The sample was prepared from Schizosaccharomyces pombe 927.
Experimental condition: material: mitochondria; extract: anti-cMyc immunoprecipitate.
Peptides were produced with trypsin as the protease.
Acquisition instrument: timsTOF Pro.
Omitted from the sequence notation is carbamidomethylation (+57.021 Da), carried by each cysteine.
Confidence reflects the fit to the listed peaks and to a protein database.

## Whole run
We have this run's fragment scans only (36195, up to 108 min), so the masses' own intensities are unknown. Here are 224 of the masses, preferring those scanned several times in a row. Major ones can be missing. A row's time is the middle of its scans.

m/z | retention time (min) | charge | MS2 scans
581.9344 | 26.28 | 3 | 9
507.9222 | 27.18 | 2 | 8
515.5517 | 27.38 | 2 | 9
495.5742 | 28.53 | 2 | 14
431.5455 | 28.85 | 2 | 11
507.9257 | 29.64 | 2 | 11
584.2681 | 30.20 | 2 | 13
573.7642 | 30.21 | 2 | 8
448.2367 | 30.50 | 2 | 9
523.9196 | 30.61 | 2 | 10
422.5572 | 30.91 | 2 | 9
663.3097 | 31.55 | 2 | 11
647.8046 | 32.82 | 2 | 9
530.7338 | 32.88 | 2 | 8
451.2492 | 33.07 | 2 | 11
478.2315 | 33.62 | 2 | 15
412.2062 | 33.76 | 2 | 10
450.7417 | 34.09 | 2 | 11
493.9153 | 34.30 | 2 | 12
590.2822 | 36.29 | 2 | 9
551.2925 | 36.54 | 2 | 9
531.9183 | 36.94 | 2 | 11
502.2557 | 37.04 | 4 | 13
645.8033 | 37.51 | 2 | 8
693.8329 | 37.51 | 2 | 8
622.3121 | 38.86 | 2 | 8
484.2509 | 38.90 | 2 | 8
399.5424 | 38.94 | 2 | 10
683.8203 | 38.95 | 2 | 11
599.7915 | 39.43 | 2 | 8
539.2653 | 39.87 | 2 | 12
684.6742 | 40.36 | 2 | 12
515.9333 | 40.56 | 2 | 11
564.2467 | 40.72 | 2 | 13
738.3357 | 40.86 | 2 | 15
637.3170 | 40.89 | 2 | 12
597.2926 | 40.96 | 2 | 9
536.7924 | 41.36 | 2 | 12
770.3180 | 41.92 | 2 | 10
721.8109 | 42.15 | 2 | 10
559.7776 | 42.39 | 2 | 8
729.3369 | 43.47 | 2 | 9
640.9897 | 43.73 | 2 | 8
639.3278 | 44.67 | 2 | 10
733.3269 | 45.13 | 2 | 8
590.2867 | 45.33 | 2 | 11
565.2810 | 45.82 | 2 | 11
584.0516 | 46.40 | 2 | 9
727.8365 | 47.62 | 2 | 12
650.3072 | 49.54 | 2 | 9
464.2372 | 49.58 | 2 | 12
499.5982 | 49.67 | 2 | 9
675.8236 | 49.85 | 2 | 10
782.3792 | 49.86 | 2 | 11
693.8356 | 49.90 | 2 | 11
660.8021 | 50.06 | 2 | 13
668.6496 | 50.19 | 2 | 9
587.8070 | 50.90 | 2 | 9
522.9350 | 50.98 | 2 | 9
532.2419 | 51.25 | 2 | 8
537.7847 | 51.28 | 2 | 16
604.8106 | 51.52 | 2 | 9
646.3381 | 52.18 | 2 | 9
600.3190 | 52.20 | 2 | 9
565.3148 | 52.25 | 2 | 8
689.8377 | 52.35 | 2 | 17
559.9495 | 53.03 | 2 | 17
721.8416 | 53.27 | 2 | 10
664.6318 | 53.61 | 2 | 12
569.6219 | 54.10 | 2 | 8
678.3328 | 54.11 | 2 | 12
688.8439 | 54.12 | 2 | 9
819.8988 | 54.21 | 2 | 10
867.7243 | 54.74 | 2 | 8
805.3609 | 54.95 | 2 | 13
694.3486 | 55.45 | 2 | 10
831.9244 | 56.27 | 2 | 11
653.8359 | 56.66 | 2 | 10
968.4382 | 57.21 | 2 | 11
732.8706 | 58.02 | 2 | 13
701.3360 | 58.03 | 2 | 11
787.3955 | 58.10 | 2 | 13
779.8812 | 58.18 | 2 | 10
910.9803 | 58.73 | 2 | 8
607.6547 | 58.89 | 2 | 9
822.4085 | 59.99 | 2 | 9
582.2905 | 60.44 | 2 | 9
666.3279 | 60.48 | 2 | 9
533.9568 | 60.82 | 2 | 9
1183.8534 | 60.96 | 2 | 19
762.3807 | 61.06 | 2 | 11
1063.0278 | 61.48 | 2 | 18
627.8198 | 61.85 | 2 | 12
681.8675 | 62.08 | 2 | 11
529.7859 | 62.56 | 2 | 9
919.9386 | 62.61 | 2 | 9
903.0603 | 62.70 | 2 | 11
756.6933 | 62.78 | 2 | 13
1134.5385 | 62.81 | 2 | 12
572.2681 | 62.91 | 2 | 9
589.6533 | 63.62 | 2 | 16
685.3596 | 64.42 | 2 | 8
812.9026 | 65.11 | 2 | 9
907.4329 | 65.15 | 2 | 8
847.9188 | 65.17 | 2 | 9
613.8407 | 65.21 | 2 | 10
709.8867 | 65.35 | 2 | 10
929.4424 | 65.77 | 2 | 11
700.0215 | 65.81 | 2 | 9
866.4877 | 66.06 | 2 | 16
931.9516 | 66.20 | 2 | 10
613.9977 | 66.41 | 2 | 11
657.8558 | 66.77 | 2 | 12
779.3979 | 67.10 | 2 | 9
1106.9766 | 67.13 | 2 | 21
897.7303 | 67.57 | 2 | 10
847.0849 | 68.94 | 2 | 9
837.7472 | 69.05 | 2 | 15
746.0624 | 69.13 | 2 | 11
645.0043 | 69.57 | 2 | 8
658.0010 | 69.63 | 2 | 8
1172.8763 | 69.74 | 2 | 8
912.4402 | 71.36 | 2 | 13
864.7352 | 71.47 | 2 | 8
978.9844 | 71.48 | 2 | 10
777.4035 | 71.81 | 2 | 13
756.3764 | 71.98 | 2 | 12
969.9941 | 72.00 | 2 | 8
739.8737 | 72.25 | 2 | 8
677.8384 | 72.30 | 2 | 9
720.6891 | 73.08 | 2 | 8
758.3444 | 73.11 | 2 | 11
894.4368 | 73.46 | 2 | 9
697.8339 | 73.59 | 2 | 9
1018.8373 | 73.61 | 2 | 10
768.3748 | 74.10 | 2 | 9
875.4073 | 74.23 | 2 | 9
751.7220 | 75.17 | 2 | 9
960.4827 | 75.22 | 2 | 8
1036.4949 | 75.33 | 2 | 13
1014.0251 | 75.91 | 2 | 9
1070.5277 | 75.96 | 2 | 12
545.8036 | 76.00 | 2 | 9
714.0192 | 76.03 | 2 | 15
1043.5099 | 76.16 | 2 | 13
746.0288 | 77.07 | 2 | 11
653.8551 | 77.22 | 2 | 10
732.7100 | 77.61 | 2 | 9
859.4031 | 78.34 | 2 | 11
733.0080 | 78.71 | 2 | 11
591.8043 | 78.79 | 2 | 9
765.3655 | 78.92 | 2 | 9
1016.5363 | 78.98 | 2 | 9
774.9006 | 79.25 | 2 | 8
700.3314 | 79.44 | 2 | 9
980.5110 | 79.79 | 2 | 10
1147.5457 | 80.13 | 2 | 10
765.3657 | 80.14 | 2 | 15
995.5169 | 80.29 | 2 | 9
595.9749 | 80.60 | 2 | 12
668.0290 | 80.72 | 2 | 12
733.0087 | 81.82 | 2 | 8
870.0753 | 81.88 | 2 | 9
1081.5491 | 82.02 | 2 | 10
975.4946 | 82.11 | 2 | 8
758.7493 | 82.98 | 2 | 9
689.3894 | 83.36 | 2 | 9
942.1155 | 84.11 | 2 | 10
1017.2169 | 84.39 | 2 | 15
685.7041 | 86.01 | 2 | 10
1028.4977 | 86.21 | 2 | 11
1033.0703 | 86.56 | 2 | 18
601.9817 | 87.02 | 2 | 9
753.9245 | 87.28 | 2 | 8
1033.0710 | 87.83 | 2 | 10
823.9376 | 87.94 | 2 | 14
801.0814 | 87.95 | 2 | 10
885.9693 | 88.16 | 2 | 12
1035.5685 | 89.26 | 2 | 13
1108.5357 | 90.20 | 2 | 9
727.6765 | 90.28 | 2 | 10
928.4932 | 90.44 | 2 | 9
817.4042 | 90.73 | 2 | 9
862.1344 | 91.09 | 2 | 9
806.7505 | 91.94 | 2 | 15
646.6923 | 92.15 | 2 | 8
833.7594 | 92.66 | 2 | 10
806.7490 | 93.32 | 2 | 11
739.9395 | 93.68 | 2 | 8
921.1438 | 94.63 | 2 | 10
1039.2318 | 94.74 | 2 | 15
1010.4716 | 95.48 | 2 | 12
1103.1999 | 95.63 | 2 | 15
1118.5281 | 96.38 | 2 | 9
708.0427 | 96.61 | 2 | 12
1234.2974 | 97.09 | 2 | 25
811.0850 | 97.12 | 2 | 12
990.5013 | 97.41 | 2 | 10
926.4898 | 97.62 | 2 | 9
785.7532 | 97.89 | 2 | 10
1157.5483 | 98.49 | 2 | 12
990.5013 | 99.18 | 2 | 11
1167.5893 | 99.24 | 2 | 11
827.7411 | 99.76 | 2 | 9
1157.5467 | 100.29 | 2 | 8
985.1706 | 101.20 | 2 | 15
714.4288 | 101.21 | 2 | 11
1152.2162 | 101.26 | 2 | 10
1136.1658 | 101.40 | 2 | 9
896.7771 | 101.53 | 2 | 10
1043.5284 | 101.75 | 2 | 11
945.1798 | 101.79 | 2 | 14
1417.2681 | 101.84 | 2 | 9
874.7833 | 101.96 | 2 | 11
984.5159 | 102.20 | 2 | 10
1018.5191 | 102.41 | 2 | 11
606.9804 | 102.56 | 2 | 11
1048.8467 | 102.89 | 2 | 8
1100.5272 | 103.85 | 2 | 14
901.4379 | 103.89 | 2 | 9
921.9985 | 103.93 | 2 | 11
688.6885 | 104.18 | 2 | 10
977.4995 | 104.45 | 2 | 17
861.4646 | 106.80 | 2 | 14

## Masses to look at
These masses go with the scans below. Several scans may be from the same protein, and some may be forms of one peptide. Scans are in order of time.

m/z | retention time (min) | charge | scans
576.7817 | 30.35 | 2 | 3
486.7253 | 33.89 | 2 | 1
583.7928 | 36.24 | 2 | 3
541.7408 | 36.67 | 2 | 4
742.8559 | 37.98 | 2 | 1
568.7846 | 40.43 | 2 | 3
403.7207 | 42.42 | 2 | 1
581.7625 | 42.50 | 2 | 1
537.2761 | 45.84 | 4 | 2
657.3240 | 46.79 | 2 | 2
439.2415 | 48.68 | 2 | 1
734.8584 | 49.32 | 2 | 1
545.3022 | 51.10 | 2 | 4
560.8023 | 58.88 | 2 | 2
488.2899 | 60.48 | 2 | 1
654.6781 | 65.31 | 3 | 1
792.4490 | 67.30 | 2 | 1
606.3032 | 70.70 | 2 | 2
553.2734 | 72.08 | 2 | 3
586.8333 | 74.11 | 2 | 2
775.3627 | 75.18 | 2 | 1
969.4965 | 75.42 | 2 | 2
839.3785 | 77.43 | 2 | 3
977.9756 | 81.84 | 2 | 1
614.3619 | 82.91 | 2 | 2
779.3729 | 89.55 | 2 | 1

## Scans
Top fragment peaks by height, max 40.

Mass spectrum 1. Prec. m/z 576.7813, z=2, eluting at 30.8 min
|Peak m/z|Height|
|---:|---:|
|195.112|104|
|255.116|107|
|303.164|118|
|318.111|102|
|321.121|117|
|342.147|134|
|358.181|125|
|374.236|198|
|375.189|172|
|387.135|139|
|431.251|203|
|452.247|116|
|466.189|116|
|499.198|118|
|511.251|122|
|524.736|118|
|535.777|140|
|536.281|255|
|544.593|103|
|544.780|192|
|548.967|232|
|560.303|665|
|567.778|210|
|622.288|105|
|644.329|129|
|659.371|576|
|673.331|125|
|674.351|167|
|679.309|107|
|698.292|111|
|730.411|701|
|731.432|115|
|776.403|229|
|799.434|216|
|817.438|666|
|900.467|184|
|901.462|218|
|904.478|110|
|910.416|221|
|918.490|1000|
Assigned peaks: b3-H2O (318.111); y3 (374.236); parent-CH4SO++ (544.780); y5 (560.303); parent-H2O++ (567.778); y6 (659.371); y7 (730.411); y8-H2O (799.434); y8 (817.438); y9-H2O (900.467); y9-NH3 (901.462); y9 (918.490)
Sequence: SM[Oxidation]TSAVEGVQK
Estimated confidence: 99%

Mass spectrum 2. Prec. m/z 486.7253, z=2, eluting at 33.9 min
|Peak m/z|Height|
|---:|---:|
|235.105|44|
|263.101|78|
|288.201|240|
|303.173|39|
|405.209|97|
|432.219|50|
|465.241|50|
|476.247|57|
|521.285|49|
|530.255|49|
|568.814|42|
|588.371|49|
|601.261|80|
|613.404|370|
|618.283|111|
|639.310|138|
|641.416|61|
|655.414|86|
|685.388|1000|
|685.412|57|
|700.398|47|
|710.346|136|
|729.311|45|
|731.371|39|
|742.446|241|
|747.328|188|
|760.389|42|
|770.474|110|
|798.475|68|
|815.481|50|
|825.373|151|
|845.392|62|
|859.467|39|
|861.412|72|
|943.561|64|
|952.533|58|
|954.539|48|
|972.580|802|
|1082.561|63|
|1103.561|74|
Assigned peaks: a2 (235.105); b2 (263.101); y4 (405.209); y5 (476.247); y6 (639.310); y7 (710.346); y8 (825.373)
Sequence: FDAYASGNK
Estimated confidence: 90%

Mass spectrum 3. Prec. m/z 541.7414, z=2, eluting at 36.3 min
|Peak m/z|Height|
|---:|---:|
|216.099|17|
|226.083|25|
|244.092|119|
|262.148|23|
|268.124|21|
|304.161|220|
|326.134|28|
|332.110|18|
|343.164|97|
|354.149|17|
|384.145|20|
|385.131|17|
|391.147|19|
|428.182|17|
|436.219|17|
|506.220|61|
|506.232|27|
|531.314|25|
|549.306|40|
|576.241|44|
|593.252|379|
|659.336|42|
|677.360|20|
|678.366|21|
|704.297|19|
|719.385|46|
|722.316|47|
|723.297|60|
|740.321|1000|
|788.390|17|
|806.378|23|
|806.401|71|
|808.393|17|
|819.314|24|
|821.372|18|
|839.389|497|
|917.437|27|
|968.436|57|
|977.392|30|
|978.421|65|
Assigned peaks: a2 (216.099); b2-H2O (226.083); b2 (244.092); y2 (304.161); b3-NH3 (326.134); SDE internal (332.110); b3 (343.164); y4 (506.220); y5 (593.252); y6-H2O (722.316); y6-NH3 (723.297); y6 (740.321); y7-H2O (821.372); y7 (839.389); y8 (968.436)
Sequence: NEVFSSDER
Estimated confidence: 99%

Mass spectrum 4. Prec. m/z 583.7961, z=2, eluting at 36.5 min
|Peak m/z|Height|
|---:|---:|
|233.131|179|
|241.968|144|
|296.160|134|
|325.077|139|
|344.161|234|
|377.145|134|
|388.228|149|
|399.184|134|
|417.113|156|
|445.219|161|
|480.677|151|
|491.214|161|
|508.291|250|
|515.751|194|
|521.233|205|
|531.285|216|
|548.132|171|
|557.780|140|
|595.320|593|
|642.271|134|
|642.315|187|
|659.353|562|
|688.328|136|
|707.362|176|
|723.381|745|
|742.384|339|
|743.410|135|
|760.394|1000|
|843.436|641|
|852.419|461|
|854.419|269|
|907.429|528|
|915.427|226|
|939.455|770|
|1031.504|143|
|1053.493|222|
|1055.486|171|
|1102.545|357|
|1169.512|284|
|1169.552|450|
Assigned peaks: y4 (508.291); y5 (595.320); b6-NH3 (642.271); y6 (723.381); y7 (852.419); y8 (939.455); y9 (1053.493)
Sequence: LNSEQSGIYR
Estimated confidence: 99%

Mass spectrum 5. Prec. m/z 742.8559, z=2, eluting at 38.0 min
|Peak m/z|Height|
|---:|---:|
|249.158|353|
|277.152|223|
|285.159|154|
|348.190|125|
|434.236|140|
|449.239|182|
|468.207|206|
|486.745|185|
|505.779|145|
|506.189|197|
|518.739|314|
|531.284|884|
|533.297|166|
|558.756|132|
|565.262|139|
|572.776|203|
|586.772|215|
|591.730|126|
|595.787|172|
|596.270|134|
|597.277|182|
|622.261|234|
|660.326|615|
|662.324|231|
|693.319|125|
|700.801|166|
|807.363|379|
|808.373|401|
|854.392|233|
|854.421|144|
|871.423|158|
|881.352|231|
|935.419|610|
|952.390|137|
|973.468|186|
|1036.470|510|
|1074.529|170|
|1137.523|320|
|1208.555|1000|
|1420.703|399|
Assigned peaks: a2 (249.158); b2 (277.152); b3 (348.190); y4 (434.236); b4 (449.239); y8++ (468.207); TQM[Oxidation]E internal (506.189); y9++ (518.739); y5 (531.284); y11-H2O++ (595.787); y11-NH3++ (596.270); y6 (660.326); y7 (807.363); y8-CH4SO (871.423); y8 (935.419); y9 (1036.470); y10 (1137.523); y11 (1208.555)
Sequence: YLATTQM[Oxidation]EPTSAR
Estimated confidence: 99%

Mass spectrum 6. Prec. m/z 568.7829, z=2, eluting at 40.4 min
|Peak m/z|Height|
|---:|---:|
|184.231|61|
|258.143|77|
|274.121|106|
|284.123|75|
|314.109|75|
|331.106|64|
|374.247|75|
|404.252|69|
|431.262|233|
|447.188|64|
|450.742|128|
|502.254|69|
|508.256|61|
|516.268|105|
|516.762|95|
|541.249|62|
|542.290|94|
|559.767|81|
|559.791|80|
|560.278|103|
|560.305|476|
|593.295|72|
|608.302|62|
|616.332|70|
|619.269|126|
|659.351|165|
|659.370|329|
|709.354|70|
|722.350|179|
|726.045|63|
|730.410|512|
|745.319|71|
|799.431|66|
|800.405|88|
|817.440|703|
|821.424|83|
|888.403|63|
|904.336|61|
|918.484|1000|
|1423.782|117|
Compared with scan 1, this peptide measures about 16.00 Da lighter. Recurring here: that scan's y5, y6, y7, y8 and y9.
Assigned peaks: y2-NH3 (258.143); y4 (431.262); y9-H2O++ (450.742); y10-H2O++ (516.268); y10-NH3++ (516.762); y5-H2O (542.290); parent-NH3++ (560.278); y5 (560.305); y6 (659.370); y7 (730.410); b8-H2O (745.319); y8-H2O (799.431); y8-NH3 (800.405); y8 (817.440); y9 (918.484)
Sequence: SMTSAVEGVQK
Estimated confidence: 99%

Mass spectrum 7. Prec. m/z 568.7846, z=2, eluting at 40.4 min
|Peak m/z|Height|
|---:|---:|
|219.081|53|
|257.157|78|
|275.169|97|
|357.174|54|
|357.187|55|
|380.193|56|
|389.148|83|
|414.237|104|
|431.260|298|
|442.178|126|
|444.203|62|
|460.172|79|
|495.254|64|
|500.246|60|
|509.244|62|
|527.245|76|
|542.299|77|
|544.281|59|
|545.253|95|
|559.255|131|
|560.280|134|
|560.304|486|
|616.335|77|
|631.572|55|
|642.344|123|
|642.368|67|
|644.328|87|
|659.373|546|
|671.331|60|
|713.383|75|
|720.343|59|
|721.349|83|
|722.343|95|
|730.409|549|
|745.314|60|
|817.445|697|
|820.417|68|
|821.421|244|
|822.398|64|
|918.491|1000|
The same precursor as scan 6 and at about the same time. The peaks in common include that scan's y4, y5, y6, y7, y8 and y9.
Assigned peaks: b2 (219.081); y2 (275.169); AVEG internal (357.174); b4-H2O (389.148); y4-NH3 (414.237); y4 (431.260); y5-H2O (542.299); b6-H2O (559.255); parent-NH3++ (560.280); y5 (560.304); y6-NH3 (642.344); y6 (659.373); y7-NH3 (713.383); y7 (730.409); b8-H2O (745.314); y8 (817.445); y9 (918.491)
Sequence: SMTSAVEGVQK
Estimated confidence: 99%

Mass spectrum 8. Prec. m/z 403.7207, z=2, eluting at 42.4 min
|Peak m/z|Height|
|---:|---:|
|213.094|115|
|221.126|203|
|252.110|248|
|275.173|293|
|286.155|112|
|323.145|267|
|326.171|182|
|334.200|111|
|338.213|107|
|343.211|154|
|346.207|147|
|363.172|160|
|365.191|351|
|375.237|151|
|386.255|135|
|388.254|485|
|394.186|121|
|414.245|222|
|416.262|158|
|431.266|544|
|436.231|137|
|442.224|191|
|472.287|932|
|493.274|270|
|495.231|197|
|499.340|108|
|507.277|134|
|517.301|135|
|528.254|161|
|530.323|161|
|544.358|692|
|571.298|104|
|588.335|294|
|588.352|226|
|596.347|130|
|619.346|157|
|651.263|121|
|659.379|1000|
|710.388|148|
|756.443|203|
Assigned peaks: y3 (275.173); y6-NH3++ (286.155); y4 (388.254); y5 (517.301); b6-H2O (571.298); y6 (588.335); y7 (659.379)
Sequence: FAAELGAK
Estimated confidence: 99%

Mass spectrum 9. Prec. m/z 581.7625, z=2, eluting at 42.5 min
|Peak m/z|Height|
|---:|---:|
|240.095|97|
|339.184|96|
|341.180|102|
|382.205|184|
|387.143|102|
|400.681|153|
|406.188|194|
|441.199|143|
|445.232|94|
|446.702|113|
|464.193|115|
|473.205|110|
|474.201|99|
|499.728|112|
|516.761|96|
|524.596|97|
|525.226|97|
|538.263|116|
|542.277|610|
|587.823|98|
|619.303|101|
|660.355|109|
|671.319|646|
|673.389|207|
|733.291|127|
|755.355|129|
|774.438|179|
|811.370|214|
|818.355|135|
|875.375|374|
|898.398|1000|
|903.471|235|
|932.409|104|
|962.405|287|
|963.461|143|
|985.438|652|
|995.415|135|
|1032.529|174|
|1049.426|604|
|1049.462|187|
Assigned peaks: y6-H2O++ (400.681); b5-H2O (474.201); y9++ (525.226); y4 (542.277); y5 (671.319); y6 (818.355); y7 (875.375); y8 (962.405); y9-CH4SO (985.438); y9 (1049.426)
Sequence: ISSGM[Oxidation]EGFYR
Estimated confidence: 99%

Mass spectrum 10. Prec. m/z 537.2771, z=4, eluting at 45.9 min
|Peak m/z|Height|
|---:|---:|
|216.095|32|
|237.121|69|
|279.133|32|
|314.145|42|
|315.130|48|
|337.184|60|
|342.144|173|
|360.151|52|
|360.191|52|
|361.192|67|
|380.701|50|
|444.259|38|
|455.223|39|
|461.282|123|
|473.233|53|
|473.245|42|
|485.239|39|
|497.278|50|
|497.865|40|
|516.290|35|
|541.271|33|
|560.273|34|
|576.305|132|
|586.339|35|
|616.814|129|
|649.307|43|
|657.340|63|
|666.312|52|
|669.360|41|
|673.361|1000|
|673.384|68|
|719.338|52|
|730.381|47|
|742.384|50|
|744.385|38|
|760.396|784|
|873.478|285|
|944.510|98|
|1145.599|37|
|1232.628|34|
Assigned peaks: no ion series assigned
Sequence: none found

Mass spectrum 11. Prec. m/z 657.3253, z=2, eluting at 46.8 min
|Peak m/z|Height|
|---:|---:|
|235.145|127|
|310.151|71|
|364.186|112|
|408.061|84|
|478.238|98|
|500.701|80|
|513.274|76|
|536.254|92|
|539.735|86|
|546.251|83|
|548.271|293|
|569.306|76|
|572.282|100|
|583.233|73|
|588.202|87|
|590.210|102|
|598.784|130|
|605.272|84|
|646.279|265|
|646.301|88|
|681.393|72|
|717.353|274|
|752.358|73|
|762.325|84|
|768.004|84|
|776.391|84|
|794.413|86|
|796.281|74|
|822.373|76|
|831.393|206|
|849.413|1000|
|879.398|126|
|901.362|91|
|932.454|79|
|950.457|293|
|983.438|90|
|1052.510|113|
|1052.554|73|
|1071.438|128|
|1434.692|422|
Assigned peaks: a2 (235.145); b3 (364.186); y5 (548.271); y11-H2O++ (598.784); y7 (752.358); y8-H2O (831.393); y8 (849.413); y9-H2O (932.454); y9 (950.457)
Sequence: VYTTPGFSEQGK
Estimated confidence: 90%

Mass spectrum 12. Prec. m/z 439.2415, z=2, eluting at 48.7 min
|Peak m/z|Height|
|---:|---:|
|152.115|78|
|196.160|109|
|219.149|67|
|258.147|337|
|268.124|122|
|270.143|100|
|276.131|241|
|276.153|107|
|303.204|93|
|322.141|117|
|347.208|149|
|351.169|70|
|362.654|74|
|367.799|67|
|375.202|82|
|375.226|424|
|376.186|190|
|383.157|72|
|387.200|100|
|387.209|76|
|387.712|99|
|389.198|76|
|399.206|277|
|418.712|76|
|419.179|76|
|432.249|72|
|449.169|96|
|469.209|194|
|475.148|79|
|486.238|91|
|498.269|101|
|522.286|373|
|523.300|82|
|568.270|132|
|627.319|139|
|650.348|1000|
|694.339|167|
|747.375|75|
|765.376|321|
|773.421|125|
Assigned peaks: y2-H2O (258.147); b3-NH3 (268.124); y2 (276.153); GAFV internal (375.202); y3 (375.226); FVE internal (376.186); b5-NH3 (486.238); y4 (522.286); y6 (650.348)
Sequence: NIGAFVEK
Estimated confidence: 99%

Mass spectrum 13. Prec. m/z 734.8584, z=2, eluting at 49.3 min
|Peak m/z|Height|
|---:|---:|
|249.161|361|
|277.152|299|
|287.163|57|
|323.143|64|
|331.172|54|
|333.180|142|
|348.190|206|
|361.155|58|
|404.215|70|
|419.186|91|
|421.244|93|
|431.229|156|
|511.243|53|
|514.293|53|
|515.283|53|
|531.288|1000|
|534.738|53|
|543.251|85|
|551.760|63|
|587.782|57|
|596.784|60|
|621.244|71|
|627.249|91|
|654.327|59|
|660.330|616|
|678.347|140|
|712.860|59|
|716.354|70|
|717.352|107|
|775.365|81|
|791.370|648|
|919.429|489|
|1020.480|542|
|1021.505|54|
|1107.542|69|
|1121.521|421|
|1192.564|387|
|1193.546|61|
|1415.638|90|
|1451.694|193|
Against scan 5, this peptide measures about 16.00 Da lighter. The peaks in common include that scan's b2, b3, y5 and y6. Moved by the same mass: scan 5's y7 to 791.370, y8 to 919.429, y9 to 1020.480, y10 to 1121.521, y11 to 1192.564.
Assigned peaks: a2 (249.161); b2 (277.152); b3 (348.190); TQM internal (361.155); b4-H2O (431.229); y5 (531.288); y11-H2O++ (587.782); y11++ (596.784); y6 (660.330); b6 (678.347); y7 (791.370); y8 (919.429); y9 (1020.480); y10 (1121.521); y11 (1192.564)
Sequence: YLATTQMEPTSAR
Estimated confidence: 99%

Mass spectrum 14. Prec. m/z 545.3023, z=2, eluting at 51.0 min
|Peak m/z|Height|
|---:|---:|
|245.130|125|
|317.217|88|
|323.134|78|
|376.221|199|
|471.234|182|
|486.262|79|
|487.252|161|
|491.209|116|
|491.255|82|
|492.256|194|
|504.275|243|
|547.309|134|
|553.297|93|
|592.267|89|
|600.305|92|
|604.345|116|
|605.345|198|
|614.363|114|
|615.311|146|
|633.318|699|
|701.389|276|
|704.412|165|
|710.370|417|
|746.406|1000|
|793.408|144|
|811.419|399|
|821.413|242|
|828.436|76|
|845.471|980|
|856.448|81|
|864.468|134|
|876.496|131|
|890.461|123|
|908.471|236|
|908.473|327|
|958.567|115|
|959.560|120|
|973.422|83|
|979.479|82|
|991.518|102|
Assigned peaks: b2 (245.130); y3 (376.221); y4-H2O (486.262); y4-NH3 (487.252); y4 (504.275); y5-H2O (615.311); y5 (633.318); y6 (746.406); y7-NH3 (828.436); y7 (845.471); y8 (958.567)
Sequence: MLVLEQTQK
Estimated confidence: 99%

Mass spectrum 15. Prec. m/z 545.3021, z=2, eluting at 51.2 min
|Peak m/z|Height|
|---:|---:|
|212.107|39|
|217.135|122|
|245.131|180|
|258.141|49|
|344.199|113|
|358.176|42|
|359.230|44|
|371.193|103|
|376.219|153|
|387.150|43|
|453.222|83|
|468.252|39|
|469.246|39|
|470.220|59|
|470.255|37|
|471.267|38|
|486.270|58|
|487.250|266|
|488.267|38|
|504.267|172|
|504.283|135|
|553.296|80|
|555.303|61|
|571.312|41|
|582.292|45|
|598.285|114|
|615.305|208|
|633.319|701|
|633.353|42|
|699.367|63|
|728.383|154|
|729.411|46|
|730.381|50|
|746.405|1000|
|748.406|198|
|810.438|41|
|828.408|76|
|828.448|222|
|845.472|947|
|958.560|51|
The same precursor as scan 14 and at about the same time. Recurring here: scan 14's b2, y3, y4, y5, y6, y7 and y8.
Assigned peaks: a2 (217.135); b2 (245.131); y2-NH3 (258.141); b3 (344.199); LEQ internal (371.193); y3 (376.219); y8-NH3++ (471.267); y4-H2O (486.270); y4-NH3 (487.250); y4 (504.283); y5-H2O (615.305); y5 (633.319); y6 (746.405); y7-NH3 (828.448); y7 (845.472); y8 (958.560)
Sequence: MLVLEQTQK
Estimated confidence: 99%

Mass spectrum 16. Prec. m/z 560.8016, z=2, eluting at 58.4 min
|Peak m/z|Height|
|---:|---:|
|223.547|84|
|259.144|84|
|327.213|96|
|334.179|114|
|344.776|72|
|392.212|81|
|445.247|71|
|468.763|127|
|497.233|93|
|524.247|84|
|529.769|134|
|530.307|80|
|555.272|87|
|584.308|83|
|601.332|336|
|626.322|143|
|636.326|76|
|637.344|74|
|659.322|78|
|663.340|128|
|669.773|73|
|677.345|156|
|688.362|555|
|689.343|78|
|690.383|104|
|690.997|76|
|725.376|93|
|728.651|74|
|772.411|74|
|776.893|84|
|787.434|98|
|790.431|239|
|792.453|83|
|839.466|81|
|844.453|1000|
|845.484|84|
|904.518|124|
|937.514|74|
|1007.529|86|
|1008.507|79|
Assigned peaks: b2-H2O (259.144); b3 (334.179); y5-NH3 (584.308); y5 (601.332); y6 (688.362); y7 (787.434); y8 (844.453); y9 (1007.529)
Sequence: LYGVSPESIR
Estimated confidence: 99%

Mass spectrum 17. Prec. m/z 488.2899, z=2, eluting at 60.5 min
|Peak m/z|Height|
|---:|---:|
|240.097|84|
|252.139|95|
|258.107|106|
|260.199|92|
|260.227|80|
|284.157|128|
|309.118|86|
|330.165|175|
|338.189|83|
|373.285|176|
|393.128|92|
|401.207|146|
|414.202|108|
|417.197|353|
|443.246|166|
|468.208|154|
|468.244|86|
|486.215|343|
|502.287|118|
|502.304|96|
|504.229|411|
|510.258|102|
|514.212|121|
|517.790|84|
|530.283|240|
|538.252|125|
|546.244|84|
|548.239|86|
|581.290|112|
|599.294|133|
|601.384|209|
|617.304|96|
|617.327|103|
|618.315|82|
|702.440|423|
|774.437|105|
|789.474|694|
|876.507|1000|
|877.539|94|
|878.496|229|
Assigned peaks: y2 (260.199); TLD internal (330.165); y3 (373.285); STLD internal (417.197); y5 (601.384); y6 (702.440); y7 (789.474); y8 (876.507)
Sequence: VSSTLDLIK
Estimated confidence: 99%

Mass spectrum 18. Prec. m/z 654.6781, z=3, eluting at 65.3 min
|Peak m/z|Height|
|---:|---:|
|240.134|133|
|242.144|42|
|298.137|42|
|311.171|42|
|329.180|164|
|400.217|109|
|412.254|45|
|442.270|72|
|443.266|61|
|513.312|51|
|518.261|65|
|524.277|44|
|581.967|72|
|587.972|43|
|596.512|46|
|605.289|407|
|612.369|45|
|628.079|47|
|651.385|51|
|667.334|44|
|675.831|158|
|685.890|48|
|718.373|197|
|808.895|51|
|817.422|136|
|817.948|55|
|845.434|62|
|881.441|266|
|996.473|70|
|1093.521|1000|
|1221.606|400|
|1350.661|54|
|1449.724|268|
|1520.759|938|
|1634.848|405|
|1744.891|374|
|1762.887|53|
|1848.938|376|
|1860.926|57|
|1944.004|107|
Assigned peaks: b3-H2O (311.171); b3 (329.180); SQIA internal (400.217); QIAV internal (412.254); b4 (442.270); b5 (513.312); y4 (518.261); y15+++ (587.972); y5 (605.289); b6 (612.369); y11++ (675.831); y6 (718.373); y14++ (817.422); y7 (881.441); y8 (996.473); y9 (1093.521); y10 (1221.606); y11 (1350.661); y12 (1449.724); y13 (1520.759); y15-NH3 (1744.891); y16 (1848.938)
Sequence: LSQIAVEKPDYLSVEDR
Estimated confidence: 99%

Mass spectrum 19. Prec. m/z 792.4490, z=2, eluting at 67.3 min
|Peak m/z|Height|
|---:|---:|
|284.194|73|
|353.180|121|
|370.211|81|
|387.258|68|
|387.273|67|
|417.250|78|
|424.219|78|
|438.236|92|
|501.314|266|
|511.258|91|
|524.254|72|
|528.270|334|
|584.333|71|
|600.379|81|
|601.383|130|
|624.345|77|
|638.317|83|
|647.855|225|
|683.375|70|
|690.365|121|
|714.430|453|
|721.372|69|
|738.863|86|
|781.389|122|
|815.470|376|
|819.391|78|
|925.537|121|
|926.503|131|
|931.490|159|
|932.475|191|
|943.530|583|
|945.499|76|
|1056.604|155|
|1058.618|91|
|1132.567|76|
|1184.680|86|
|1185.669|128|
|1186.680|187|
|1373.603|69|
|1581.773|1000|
Assigned peaks: y3 (387.273); y4 (501.314); b5-NH3 (511.258); b5 (528.270); y10-NH3++ (584.333); y5 (600.379); b6-NH3 (624.345); y11-H2O++ (647.855); y12-H2O++ (683.375); y6 (714.430); y7 (815.470); y8-H2O (925.537); y8-NH3 (926.503); y8 (943.530); y9 (1056.604); y10 (1184.680)
Sequence: LSAQQLQTNVNVLR
Estimated confidence: 99%

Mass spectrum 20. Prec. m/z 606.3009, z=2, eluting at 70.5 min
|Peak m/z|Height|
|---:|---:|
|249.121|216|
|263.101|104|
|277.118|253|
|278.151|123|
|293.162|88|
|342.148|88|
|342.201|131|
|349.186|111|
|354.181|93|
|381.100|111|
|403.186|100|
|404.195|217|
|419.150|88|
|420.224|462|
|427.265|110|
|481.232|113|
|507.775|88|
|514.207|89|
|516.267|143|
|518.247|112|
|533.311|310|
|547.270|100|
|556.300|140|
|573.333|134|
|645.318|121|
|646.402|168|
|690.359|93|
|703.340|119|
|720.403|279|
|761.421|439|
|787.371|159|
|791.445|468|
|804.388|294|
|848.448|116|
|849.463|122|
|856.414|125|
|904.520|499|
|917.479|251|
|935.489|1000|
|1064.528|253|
Assigned peaks: a2 (249.121); b2 (277.118); y2 (278.151); DII internal (342.201); y3 (349.186); y4 (420.224); y5 (533.311); y6 (646.402); y7 (761.421); y8 (848.448); y9-H2O (917.479); y9 (935.489); y10 (1064.528)
Sequence: FESSDIIAAMK
Estimated confidence: 99%

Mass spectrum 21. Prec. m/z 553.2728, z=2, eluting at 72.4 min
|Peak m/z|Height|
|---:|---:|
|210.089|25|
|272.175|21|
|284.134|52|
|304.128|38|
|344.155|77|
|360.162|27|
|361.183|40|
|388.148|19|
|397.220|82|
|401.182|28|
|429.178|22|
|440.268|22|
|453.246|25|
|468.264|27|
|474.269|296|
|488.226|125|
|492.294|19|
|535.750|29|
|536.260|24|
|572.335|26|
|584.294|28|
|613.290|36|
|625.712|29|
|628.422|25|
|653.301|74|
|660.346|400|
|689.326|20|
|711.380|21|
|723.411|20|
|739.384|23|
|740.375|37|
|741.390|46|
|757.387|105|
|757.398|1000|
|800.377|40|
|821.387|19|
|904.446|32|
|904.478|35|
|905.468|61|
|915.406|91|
Assigned peaks: y3-NH3 (344.155); y3 (361.183); b4-NH3 (429.178); PWLA internal (468.264); y4 (474.269); y5 (660.346); y6-H2O (739.384); y6-NH3 (740.375); y6 (757.398); y7 (904.478)
Sequence: SNFPWLADR
Estimated confidence: 99%

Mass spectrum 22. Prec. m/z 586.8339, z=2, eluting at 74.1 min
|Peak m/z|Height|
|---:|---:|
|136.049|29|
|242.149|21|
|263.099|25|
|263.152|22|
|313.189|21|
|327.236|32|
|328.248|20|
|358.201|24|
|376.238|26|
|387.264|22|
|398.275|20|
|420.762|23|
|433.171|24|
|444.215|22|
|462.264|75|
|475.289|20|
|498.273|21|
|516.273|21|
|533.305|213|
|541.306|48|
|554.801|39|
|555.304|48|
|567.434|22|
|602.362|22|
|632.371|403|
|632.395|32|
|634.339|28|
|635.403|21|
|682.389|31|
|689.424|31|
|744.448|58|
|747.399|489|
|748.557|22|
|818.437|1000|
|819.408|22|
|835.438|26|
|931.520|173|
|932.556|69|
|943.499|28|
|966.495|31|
Assigned peaks: b3 (242.149); y4 (462.264); y5-NH3 (516.273); y5 (533.305); y6 (632.371); y7 (747.399); y8 (818.437); y9 (931.520)
Sequence: AGLIADVASLSR
Estimated confidence: 99%

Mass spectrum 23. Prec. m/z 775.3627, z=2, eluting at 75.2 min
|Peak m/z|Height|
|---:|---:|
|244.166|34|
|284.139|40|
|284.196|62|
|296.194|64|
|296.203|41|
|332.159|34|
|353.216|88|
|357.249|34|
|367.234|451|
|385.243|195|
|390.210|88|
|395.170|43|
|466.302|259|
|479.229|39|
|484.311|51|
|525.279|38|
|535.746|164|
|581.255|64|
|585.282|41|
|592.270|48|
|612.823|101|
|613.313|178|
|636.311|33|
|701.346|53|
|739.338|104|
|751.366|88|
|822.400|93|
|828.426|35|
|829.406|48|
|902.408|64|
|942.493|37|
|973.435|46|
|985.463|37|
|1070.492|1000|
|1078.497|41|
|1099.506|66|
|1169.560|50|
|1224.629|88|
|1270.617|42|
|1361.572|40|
Assigned peaks: y5 (581.255); y7 (751.366); y8 (822.400); y9 (985.463); y10 (1099.506)
Sequence: STVYNYAGLFGDDK
Estimated confidence: 90%

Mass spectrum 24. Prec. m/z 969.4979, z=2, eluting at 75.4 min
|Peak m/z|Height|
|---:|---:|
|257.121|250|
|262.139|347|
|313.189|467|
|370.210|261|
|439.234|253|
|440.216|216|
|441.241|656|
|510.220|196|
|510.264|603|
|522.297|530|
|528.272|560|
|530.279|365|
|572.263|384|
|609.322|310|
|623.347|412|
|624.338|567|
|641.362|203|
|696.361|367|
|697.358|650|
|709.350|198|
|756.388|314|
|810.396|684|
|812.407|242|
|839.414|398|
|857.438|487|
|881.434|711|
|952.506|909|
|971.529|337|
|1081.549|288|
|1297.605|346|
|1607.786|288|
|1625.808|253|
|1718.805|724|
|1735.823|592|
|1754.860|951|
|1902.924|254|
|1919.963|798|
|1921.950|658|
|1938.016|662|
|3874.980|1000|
Assigned peaks: y2 (262.139); b3 (313.189); LQQ internal (370.210); b4 (441.241); b5-H2O (510.264); y4 (522.297); b5 (528.272); y5 (609.322); b6-H2O (623.347); b6-NH3 (624.338); b6 (641.362); y6 (696.361); y13-NH3++ (697.358); b7 (756.388); y7 (810.396); b8-H2O (839.414); b8 (857.438); y8 (881.434); b9-H2O (952.506); y10 (1081.549); y12 (1297.605); y15-H2O (1607.786); y15 (1625.808); y16-H2O (1735.823)
Sequence: ALQQSLDTISANSSFIDK
Estimated confidence: 99%

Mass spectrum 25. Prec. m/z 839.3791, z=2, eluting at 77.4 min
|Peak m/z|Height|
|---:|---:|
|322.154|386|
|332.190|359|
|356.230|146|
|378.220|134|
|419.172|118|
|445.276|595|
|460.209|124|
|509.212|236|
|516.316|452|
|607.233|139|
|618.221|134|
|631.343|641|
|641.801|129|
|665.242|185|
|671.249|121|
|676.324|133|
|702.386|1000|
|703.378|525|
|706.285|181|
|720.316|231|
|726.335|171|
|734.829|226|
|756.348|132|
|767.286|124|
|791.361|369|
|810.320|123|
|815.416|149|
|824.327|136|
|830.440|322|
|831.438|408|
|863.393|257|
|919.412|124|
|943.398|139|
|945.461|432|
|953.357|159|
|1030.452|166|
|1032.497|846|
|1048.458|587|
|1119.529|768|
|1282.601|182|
Assigned peaks: no ion series assigned
Sequence: none found

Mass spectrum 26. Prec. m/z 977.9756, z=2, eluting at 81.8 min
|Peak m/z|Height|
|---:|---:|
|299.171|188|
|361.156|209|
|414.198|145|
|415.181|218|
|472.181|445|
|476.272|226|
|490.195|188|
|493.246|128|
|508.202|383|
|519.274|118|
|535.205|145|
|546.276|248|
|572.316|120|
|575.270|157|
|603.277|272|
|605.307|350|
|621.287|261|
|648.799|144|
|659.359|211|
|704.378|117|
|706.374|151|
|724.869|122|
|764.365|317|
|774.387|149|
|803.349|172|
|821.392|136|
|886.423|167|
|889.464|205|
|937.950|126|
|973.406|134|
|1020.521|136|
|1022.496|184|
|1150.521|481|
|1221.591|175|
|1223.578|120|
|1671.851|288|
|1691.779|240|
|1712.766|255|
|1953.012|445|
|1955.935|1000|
Assigned peaks: NAVE internal (414.198); y4 (476.272); b4-H2O (490.195); b4 (508.202); b5-H2O (603.277); y5 (605.307); b5 (621.287); y6 (704.378); b7 (821.392); y8 (889.464); y9 (1020.521); y11 (1221.591); b15-H2O (1691.779)
Sequence: ENYTILSNMNAVEETVK
Estimated confidence: 99%

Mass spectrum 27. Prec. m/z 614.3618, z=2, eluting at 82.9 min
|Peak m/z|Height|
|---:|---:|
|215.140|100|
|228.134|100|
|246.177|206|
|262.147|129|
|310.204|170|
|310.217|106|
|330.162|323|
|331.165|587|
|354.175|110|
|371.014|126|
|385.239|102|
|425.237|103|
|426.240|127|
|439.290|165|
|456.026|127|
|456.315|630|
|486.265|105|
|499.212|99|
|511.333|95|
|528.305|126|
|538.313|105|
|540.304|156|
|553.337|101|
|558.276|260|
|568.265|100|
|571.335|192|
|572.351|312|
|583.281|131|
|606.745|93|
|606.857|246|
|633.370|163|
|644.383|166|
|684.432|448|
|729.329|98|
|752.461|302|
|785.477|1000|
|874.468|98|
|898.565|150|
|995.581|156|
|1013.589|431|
Assigned peaks: b2 (215.140); y2 (246.177); b3 (330.162); b4-H2O (425.237); y4-NH3 (439.290); y4 (456.315); y5-H2O (553.337); y5 (571.335); y6 (684.432); y7 (785.477); y8 (898.565); y9-H2O (995.581); y9 (1013.589)
Sequence: TLDLTLDPIVK
Estimated confidence: 99%

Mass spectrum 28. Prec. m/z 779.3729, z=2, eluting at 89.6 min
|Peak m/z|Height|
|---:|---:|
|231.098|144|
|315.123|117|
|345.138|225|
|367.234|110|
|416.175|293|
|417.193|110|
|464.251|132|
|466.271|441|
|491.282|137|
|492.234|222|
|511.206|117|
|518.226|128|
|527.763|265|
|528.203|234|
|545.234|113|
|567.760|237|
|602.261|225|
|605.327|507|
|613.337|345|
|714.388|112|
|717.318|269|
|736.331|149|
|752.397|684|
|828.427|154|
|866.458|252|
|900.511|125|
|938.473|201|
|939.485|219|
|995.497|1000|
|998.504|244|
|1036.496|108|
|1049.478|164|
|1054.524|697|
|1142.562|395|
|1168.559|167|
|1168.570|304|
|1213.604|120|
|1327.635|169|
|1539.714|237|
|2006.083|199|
Assigned peaks: b2 (231.098); b3 (345.138); b4 (416.175); y4 (492.234); b5-H2O (545.234); b6-H2O (602.261); y5 (605.327); y6 (752.397); y7 (938.473); y8 (995.497); b9-NH3 (1049.478); y9 (1142.562); y10 (1213.604); y11 (1327.635)
Sequence: TENAFGWFLSTER
Estimated confidence: 99%

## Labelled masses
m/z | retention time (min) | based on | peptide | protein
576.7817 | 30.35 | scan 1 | SM[Oxidation]TSAVEGVQK | SPCC1442.05c
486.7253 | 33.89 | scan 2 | FDAYASGNK | ape1
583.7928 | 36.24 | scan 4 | LNSEQSGIYR | ape1
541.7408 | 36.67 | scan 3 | NEVFSSDER | SPCC1442.05c
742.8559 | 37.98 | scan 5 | YLATTQM[Oxidation]EPTSAR | ape1
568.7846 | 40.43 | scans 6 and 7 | SMTSAVEGVQK | SPCC1442.05c
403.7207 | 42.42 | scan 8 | FAAELGAK | ape1
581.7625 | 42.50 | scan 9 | ISSGM[Oxidation]EGFYR | ape1
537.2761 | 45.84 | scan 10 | not assigned | -
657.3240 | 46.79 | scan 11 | VYTTPGFSEQGK | ape1
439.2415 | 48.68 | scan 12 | NIGAFVEK | SPCC1442.05c
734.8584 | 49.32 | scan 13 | YLATTQMEPTSAR | ape1
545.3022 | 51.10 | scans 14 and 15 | MLVLEQTQK | SPCC1442.05c
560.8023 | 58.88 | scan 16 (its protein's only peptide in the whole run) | LYGVSPESIR | rrg9 (rests on one peptide)
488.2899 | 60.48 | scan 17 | VSSTLDLIK | ape1
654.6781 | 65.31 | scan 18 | LSQIAVEKPDYLSVEDR | ape1
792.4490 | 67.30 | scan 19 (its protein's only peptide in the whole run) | LSAQQLQTNVNVLR | SPBP8B7.02 (rests on one peptide)
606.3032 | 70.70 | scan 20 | FESSDIIAAMK | ape1
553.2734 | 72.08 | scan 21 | SNFPWLADR | SPCC1442.05c
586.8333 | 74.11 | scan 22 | AGLIADVASLSR | ape1
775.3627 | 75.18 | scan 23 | STVYNYAGLFGDDK | ape1
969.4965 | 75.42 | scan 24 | ALQQSLDTISANSSFIDK | ape1
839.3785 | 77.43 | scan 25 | not assigned | -
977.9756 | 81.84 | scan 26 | ENYTILSNMNAVEETVK | ape1
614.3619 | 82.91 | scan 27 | TLDLTLDPIVK | ape1
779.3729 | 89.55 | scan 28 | TENAFGWFLSTER | SPCC1442.05c

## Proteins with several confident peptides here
- Scans 1, 3, 6, 7, 12, 14, 15, 21 and 28: 6 peptides of Uncharacterized protein C1442.05c (SPCC1442.05c, O94578). These scans cover residues 18-26, 45-57, 65-73, 122-129, 139-147 and 155-165 of its 177 residues.
- Scans 2, 4, 5, 8, 9, 11, 13, 17, 18, 20, 22, 23, 24, 26 and 27: 14 peptides of Aminopeptidase 1 (ape1, Q9USX1). These scans cover residues 116-125, 137-149, 172-188, 233-252, 543-552, 563-591, 597-605, 632-642, 673-686, 695-703, 762-772 and 850-867 of its 882 residues.